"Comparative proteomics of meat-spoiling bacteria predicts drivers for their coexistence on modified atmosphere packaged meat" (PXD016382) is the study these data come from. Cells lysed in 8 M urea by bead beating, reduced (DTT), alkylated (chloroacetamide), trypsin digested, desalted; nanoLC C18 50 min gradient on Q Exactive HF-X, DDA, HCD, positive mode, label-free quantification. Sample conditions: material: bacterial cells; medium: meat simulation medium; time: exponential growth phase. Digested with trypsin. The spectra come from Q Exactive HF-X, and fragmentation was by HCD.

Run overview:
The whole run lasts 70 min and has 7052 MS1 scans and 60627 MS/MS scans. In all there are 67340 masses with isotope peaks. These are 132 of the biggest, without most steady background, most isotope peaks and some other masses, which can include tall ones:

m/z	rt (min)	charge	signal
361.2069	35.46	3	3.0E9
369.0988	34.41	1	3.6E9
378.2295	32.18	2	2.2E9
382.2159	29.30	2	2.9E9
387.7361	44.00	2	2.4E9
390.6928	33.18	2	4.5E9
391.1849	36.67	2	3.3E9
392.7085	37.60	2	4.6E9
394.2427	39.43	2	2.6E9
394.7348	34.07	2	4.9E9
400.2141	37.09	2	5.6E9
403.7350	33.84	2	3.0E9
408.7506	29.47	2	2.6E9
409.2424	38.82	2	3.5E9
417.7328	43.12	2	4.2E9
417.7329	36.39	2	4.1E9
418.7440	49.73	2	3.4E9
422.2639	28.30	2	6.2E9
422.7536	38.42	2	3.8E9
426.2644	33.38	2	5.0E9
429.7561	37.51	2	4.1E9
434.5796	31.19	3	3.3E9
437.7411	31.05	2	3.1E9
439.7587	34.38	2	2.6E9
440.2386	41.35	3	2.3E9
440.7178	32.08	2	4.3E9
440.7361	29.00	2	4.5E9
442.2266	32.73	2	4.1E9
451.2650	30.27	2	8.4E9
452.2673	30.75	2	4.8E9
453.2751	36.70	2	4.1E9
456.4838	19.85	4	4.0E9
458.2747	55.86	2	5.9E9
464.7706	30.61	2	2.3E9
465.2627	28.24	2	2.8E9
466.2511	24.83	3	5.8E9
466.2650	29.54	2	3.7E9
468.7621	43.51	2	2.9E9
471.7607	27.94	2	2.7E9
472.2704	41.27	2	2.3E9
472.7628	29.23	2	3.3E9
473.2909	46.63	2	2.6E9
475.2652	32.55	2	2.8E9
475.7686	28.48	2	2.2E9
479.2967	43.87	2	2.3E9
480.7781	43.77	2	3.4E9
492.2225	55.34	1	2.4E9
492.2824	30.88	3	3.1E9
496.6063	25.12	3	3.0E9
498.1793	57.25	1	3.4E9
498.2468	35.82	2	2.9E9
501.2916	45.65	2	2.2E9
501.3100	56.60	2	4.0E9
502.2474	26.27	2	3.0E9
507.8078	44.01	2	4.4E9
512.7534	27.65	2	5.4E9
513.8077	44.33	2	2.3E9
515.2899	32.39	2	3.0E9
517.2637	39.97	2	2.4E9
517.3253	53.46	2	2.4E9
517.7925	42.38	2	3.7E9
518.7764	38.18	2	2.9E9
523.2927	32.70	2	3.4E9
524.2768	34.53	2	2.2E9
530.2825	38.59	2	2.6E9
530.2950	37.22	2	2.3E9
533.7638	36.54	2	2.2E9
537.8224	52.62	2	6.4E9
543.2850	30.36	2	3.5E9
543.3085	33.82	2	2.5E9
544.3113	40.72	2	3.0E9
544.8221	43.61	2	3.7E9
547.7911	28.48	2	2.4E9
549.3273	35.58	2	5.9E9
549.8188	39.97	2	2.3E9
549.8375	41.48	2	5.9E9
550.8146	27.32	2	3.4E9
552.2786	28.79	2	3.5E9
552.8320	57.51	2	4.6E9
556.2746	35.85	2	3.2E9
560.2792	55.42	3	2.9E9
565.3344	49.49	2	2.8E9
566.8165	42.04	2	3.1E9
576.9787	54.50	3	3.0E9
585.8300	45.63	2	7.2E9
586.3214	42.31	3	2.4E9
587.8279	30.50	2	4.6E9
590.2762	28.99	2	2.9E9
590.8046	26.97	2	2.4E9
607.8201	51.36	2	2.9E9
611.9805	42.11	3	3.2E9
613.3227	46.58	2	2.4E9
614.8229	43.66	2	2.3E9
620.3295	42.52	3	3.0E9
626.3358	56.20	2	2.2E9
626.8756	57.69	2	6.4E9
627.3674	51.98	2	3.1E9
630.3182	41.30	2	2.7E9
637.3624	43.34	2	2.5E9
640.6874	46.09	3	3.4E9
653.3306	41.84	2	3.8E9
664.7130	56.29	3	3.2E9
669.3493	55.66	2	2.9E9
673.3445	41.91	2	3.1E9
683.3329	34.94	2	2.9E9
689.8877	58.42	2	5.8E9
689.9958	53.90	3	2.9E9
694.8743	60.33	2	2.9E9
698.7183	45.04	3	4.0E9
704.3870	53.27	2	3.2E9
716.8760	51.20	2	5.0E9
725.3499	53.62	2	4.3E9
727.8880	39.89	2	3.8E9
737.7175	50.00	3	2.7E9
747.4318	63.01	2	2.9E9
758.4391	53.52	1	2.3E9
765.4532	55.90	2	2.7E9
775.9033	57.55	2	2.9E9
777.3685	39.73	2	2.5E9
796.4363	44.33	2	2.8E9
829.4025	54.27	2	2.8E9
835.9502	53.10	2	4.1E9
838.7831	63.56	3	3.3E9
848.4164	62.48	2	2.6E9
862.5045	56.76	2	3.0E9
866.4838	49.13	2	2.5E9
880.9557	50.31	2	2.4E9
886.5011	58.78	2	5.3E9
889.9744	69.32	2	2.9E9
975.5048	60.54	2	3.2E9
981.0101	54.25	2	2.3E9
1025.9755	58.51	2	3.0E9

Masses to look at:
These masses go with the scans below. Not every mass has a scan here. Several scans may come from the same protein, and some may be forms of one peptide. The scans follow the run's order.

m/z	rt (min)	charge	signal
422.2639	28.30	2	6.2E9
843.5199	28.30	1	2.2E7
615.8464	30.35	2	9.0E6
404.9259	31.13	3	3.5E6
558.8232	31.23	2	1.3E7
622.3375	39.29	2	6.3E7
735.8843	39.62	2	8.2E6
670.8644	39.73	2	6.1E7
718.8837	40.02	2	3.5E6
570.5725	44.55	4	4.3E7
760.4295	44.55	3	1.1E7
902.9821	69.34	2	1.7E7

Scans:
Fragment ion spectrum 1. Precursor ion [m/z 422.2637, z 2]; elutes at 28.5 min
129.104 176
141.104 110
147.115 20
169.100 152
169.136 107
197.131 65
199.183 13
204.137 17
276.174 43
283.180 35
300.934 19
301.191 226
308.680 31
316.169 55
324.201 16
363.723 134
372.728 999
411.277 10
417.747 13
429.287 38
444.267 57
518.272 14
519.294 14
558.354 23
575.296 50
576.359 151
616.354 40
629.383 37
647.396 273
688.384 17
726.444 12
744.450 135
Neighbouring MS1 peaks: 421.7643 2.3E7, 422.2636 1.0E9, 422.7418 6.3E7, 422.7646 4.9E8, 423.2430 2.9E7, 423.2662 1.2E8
Proposed peptides:
1. VPAFKPGK	secure, 99%
Protein: DNA-binding protein HU (KII88_07705, A0AB35G0M5)
Ions assigned: {"129.104": "y1-H2O", "141.104": "PA-CO internal", "147.115": "y1", "169.100": "PA internal", "169.136": "a2", "197.131": "b2", "204.137": "y2", "276.174": "FK internal", "283.180": "y3-H2O", "301.191": "y3", "316.169": "PAF internal", "324.201": "y6++", "372.728": "y7++", "411.277": "y4-H2O", "429.287": "y4", "444.267": "PAFK internal", "576.359": "y5", "647.396": "y6", "744.450": "y7"}

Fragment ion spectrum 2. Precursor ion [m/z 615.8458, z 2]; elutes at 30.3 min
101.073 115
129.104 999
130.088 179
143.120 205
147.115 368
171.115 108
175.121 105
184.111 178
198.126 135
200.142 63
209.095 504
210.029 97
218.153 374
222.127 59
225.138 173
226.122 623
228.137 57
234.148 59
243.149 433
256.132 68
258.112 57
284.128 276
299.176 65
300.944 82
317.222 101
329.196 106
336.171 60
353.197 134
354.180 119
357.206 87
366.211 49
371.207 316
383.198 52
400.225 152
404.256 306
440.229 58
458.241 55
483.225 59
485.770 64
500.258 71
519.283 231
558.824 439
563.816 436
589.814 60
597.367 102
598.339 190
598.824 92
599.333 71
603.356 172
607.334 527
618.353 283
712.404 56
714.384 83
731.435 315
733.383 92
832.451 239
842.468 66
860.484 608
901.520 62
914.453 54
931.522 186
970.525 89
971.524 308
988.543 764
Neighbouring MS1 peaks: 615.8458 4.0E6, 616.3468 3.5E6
Proposed peptides:
1. NKQELVDSVAK	secure, 99%
Protein: DNA-binding protein HU (KII88_07705, A0AB35G0M5)
Ions assigned: {"101.073": "Q immonium", "129.104": "y1-H2O", "130.088": "y1-NH3", "143.120": "VA-CO internal", "147.115": "y1", "171.115": "VA internal", "200.142": "y2-H2O", "218.153": "y2", "225.138": "b2-H2O", "226.122": "b2-NH3", "243.149": "b2", "258.112": "QE internal", "317.222": "y3", "353.197": "b3-H2O", "354.180": "b3-NH3", "371.207": "b3", "404.256": "y4", "483.225": "b4-NH3", "485.770": "y9-H2O++", "500.258": "b4", "519.283": "y5", "558.824": "y10++", "607.334": "precursor-NH3++", "618.353": "y6", "712.404": "b6", "731.435": "y7", "842.468": "y8-H2O", "860.484": "y8", "970.525": "y9-H2O", "971.524": "y9-NH3", "988.543": "y9"}

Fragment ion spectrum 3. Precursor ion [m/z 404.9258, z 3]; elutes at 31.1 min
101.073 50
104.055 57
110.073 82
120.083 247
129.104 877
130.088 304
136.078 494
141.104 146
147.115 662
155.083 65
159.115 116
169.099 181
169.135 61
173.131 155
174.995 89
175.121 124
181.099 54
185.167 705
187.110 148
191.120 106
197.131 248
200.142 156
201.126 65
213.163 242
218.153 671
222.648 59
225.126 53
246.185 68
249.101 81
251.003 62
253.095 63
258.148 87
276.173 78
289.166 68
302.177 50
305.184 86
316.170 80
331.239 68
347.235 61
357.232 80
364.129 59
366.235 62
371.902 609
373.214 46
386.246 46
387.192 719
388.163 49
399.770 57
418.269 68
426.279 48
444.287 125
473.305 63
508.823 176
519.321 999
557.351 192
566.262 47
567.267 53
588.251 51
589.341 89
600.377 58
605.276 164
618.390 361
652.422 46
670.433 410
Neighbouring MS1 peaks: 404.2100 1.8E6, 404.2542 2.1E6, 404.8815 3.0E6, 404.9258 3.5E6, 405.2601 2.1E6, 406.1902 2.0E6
Against scan 1, the neutral mass is about 369.24 Da heavier. The peaks in common include that scan's b2 and y1. Shifted by that mass, divided by the ion's charge: scan 1's y3 to 670.433 (y6 here), y6++ to 508.823 (y9++ here), y7++ to 557.351 (y10++ here).
Proposed peptides:
1. VPAFKPGK(+57.02)ALK	favoured, 70%
2. none of these	outside chance, 30%
Protein: DNA-binding protein HU (KII88_07705, A0AB35G0M5), if the peptide is right
Ions assigned: {"120.083": "F immonium", "129.104": "y1-H2O", "130.088": "y1-NH3", "147.115": "y1", "169.135": "a2", "197.131": "b2", "316.170": "PAF internal", "331.239": "y3", "371.902": "y10+++", "399.770": "y7++", "473.305": "y8++", "508.823": "y9++", "557.351": "y10++", "670.433": "y6"}

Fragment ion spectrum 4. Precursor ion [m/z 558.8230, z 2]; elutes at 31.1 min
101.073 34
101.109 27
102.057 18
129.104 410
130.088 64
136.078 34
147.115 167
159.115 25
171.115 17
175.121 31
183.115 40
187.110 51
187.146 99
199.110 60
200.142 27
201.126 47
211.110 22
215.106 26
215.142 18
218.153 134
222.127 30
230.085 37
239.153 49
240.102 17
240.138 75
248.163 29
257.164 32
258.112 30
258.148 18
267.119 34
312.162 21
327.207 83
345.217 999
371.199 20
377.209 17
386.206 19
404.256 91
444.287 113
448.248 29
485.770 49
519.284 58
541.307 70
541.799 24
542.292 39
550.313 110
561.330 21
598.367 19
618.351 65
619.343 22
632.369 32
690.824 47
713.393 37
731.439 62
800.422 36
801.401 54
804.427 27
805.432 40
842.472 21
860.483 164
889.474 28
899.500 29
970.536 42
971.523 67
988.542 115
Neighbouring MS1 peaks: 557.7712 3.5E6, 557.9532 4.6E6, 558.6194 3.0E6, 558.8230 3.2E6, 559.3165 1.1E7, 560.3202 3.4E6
Compared with scan 2, the neutral mass is about 114.05 Da lighter. The peaks in common include scan 2's y1, y2, y4, y5, y6, y7, y8 and y9. Shifted by that mass: scan 2's b3 to 257.164 (b2 here), b4 to 386.206 (b3 here), b6 to 598.367 (b5 here).
Proposed peptides:
1. KQELVDSVAK	secure, 99%
Protein: DNA-binding protein HU (KII88_07705, A0AB35G0M5)
Ions assigned: {"101.073": "Q immonium", "101.109": "a1", "102.057": "E immonium", "129.104": "y1-H2O", "130.088": "y1-NH3", "147.115": "y1", "200.142": "y2-H2O", "201.126": "y2-NH3", "218.153": "y2", "239.153": "b2-H2O", "240.138": "b2-NH3", "257.164": "b2", "258.148": "SVA internal", "371.199": "QEL internal", "386.206": "b3", "404.256": "y4", "485.770": "b9++", "519.284": "y5", "550.313": "precursor-NH3++", "598.367": "b5", "618.351": "y6", "713.393": "b6", "731.439": "y7", "800.422": "b7", "842.472": "y8-H2O", "860.483": "y8", "899.500": "b8", "970.536": "b9", "971.523": "y9-NH3", "988.542": "y9"}

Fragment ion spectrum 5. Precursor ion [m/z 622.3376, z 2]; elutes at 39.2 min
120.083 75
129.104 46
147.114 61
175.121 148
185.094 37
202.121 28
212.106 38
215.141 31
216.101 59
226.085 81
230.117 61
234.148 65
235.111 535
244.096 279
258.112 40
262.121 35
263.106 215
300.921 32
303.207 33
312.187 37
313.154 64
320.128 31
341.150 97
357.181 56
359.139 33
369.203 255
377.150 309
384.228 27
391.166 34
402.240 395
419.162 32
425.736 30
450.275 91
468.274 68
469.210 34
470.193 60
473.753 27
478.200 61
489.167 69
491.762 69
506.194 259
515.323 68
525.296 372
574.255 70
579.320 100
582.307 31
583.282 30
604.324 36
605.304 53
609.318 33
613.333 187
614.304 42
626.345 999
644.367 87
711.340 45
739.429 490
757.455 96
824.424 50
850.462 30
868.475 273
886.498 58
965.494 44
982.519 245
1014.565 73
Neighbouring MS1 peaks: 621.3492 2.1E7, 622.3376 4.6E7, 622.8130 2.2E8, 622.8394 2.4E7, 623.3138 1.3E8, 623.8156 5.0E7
Proposed peptides:
1. QTGAEIEIPASK	secure, 99%
Protein: DNA-binding protein HU (KII88_07705, A0AB35G0M5)
Ions assigned: {"129.104": "y1-H2O", "147.114": "y1", "202.121": "a2", "212.106": "b2-H2O", "230.117": "b2", "234.148": "y2", "258.112": "GAE internal", "341.150": "b4-NH3", "384.228": "y4-H2O", "402.240": "y4", "469.210": "b5-H2O", "470.193": "b5-NH3", "515.323": "y5", "583.282": "b6-NH3", "613.333": "precursor-H2O++", "644.367": "y6", "711.340": "b7-H2O", "757.455": "y7", "824.424": "b8-H2O", "886.498": "y8", "1014.565": "y10"}

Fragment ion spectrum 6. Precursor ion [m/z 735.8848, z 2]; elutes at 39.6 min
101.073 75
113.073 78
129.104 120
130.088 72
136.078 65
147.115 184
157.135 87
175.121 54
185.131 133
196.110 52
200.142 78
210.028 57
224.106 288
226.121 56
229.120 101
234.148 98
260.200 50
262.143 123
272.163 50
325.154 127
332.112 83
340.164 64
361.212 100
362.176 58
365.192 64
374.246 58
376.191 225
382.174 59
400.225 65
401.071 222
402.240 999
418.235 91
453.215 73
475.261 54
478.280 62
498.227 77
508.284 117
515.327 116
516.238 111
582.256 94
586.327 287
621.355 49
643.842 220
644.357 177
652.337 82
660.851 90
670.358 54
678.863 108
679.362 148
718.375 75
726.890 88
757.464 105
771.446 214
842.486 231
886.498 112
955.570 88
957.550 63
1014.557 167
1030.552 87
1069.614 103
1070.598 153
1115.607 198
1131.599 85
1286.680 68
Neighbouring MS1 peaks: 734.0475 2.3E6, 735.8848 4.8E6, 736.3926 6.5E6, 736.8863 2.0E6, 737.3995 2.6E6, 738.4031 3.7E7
Proposed peptides: no confident match

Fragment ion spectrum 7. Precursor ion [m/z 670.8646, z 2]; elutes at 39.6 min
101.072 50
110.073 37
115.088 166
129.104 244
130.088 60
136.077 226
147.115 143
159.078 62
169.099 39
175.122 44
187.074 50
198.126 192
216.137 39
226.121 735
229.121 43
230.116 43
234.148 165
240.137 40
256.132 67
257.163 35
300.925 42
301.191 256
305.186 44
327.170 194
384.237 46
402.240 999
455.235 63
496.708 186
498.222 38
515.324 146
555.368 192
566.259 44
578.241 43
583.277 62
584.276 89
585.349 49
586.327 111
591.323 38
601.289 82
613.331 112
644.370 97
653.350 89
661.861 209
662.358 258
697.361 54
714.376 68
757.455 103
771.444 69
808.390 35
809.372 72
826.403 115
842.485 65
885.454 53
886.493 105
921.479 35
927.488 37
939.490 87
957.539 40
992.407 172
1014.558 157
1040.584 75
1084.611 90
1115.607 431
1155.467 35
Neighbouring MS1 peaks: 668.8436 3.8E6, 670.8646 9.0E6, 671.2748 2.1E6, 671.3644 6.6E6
Against scan 5, this peptide measures about 97.05 Da heavier. Shared peaks include scan 5's y1, y2, y4, y5, y6, y7, y8 and y10. Shifted by that mass: that scan's b2 to 327.170 (b3 here).
Proposed peptides:
1. PQTGAEIEIPASK	secure, 99%
Protein: DNA-binding protein HU (KII88_07705, A0AB35G0M5)
Ions assigned: {"101.072": "Q immonium", "129.104": "y1-H2O", "130.088": "y1-NH3", "147.115": "y1", "159.078": "TG internal", "169.099": "PA internal", "198.126": "a2", "216.137": "y2-H2O", "226.121": "b2", "230.116": "QT internal", "234.148": "y2", "256.132": "PAS internal", "305.186": "y3", "327.170": "b3", "402.240": "y4", "455.235": "b5", "515.324": "y5", "566.259": "b6-H2O", "584.276": "b6", "613.331": "y12-H2O++", "644.370": "y6", "661.861": "precursor-H2O++", "662.358": "precursor-NH3++", "697.361": "b7", "757.455": "y7", "808.390": "b8-H2O", "809.372": "b8-NH3", "826.403": "b8", "886.493": "y8", "921.479": "b9-H2O", "939.490": "b9", "957.539": "y9", "1014.558": "y10", "1115.607": "y11"}

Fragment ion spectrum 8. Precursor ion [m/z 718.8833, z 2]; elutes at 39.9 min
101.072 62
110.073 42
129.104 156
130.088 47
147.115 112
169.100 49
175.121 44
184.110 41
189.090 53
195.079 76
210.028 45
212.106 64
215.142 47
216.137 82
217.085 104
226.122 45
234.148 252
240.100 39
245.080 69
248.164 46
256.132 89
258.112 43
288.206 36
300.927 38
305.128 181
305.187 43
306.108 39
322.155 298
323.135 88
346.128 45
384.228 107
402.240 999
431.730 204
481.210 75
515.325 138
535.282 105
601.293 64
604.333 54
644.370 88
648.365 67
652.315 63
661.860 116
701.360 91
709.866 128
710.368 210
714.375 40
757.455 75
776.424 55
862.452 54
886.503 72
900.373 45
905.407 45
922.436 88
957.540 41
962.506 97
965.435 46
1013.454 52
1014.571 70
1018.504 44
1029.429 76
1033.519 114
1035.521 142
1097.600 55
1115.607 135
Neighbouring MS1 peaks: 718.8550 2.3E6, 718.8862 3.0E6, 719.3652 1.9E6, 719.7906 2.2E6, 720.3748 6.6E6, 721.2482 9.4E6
Proposed peptides: unidentified

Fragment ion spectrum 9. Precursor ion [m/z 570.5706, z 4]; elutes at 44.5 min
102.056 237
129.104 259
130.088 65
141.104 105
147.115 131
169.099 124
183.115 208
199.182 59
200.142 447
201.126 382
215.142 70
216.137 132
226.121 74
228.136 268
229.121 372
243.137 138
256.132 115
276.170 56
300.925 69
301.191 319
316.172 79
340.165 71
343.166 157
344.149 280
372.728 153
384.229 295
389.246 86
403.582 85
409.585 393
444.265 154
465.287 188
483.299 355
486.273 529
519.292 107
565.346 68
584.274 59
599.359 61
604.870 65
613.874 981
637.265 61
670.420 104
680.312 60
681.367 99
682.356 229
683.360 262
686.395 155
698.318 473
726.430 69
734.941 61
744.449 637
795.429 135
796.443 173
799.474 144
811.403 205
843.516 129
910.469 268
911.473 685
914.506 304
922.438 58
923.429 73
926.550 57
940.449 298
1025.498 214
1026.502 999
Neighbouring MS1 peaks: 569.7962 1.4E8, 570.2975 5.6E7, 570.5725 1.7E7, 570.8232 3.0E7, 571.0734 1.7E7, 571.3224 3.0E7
Compared with scan 1, this peptide measures about 1435.74 Da heavier. Shared peaks include that scan's y1, y3, y7 and y7++.
Proposed peptides:
1. NPQTGAEIEIPASKVPAFKPGK	secure, 99%
Protein: DNA-binding protein HU (KII88_07705, A0AB35G0M5)
Ions assigned: {"102.056": "E immonium", "129.104": "y1-H2O", "130.088": "y1-NH3", "147.115": "y1", "256.132": "PAS internal", "301.191": "y3", "316.172": "PAF internal", "340.165": "b3", "372.728": "y7++", "384.229": "PASK internal", "409.585": "y12+++", "444.265": "PAFK internal", "483.299": "PASKV internal", "565.346": "y11++", "584.274": "PQTGAE internal", "604.870": "y12-H2O++", "613.874": "y12++", "670.420": "y13++", "680.312": "b7-H2O", "698.318": "b7", "726.430": "y14-NH3++", "734.941": "y14++", "744.449": "y7", "811.403": "b8", "843.516": "y8", "922.438": "b9-H2O", "923.429": "b9-NH3", "940.449": "b9"}
Probably mixed in: NLDLSIPQNK/2 at m/z 571.32, with b2 228.136, b3 343.166, y4 486.273, y5 599.359, y6 686.395, y7 799.474, y8 914.506

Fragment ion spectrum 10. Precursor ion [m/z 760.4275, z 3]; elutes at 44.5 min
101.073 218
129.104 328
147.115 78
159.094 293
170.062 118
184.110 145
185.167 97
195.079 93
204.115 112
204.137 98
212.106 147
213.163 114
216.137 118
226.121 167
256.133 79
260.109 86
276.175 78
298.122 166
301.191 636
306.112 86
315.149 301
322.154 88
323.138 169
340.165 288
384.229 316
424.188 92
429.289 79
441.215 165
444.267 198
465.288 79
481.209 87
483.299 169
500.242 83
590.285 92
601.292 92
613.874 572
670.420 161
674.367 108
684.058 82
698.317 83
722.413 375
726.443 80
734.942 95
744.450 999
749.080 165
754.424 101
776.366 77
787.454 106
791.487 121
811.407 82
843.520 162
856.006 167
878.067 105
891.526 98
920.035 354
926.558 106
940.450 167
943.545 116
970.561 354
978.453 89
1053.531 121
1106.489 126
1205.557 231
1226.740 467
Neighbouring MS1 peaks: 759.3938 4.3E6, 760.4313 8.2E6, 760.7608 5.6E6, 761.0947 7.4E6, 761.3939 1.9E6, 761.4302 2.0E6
The same neutral mass as scan 9, in a different charge state and at about the same time. Shared peaks include scan 9's b9, y1, y3, y7, y8, y12++, y13++ and y14++.
Proposed peptides:
1. NPQTGAEIEIPASKVPAFKPGK	secure, 99%
Protein: DNA-binding protein HU (KII88_07705, A0AB35G0M5)
Ions assigned: {"101.073": "Q immonium", "129.104": "y1-H2O", "147.115": "y1", "184.110": "a2", "195.079": "b2-NH3", "204.137": "y2", "212.106": "b2", "216.137": "SK internal", "226.121": "PQ internal", "256.133": "PAS internal", "276.175": "FK internal", "301.191": "y3", "322.154": "b3-H2O", "323.138": "b3-NH3", "340.165": "b3", "384.229": "PASK internal", "424.188": "b4-NH3", "429.289": "y4", "441.215": "b4", "444.267": "PAFK internal", "481.209": "b5-NH3", "483.299": "PASKV internal", "613.874": "y12++", "670.420": "y13++", "698.317": "b7", "722.413": "y21+++", "734.942": "y14++", "744.450": "y7", "754.424": "precursor-H2O+++", "791.487": "y15++", "811.407": "b8", "843.520": "y8", "856.006": "y16++", "891.526": "y17++", "920.035": "y18++", "940.450": "b9", "970.561": "y19++", "1053.531": "b10", "1226.740": "y12"}
Probably mixed in: WQVENSWGEEAGK/2 at m/z 760.35, with b2 315.149, y6 590.285, y7 776.366, y10 1106.489, y11 1205.557

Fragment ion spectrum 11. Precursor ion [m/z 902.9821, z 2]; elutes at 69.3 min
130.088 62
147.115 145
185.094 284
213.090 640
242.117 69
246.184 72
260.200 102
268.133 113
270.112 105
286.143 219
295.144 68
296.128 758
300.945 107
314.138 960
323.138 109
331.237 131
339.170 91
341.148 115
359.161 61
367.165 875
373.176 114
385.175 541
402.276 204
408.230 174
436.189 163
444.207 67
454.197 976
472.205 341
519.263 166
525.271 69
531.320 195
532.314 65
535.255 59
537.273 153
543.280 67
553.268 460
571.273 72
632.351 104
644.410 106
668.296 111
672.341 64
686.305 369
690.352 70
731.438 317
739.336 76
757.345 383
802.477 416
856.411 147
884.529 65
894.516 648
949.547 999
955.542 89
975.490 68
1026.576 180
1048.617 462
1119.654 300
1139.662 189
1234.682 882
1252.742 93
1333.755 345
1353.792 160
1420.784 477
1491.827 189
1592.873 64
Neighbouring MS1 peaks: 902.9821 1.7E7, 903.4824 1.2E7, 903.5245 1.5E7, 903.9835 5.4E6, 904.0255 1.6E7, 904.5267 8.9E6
Proposed peptides:
1. (+26.02)-DATASVDAVFASIEAALK	probable, 90%
Protein: DNA-binding protein HU (KII88_07705, A0AB35G0M5)
Ions assigned: {"130.088": "y1-NH3", "147.115": "y1", "185.094": "a2", "213.090": "b2", "260.200": "y2", "286.143": "a3", "296.128": "b3-H2O", "314.138": "b3", "331.237": "y3", "367.165": "b4-H2O", "373.176": "ASVD internal", "385.175": "b4", "402.276": "y4", "454.197": "b5-H2O", "472.205": "b5", "531.320": "y5", "543.280": "a6", "553.268": "b6-H2O", "571.273": "b6", "644.410": "y6", "668.296": "b7-H2O", "686.305": "b7", "731.438": "y7", "739.336": "b8-H2O", "757.345": "b8", "802.477": "y8", "856.411": "b9", "949.547": "y9", "1048.617": "y10", "1119.654": "y11", "1234.682": "y12", "1333.755": "y13", "1420.784": "y14", "1491.827": "y15", "1592.873": "y16"}

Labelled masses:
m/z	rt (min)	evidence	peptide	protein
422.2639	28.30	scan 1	VPAFKPGK	DNA-binding protein HU (A0AB35G0M5)
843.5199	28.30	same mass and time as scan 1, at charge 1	VPAFKPGK	DNA-binding protein HU (A0AB35G0M5)
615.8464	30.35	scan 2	NKQELVDSVAK	DNA-binding protein HU (A0AB35G0M5)
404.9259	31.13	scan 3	VPAFKPGK(+57.02)ALK (uncertain)	DNA-binding protein HU (A0AB35G0M5), if the peptide is right
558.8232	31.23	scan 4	KQELVDSVAK	DNA-binding protein HU (A0AB35G0M5)
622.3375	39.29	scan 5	QTGAEIEIPASK	DNA-binding protein HU (A0AB35G0M5)
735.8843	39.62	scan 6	unlabelled	-
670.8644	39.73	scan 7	PQTGAEIEIPASK	DNA-binding protein HU (A0AB35G0M5)
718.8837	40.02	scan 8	unlabelled	-
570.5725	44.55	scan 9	NPQTGAEIEIPASKVPAFKPGK	DNA-binding protein HU (A0AB35G0M5)
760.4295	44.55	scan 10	NPQTGAEIEIPASKVPAFKPGK	DNA-binding protein HU (A0AB35G0M5)
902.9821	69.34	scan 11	(+26.02)-DATASVDAVFASIEAALK	DNA-binding protein HU (A0AB35G0M5)

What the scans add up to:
- Scans 1, 2, 4, 5, 7, 9, 10 and 11: 7 peptides of DNA-binding protein HU (KII88_07705, A0AB35G0M5). These scans cover residues 3-13, 21-38 and 63-84 of its 91 residues. Scan 3 may belong here too.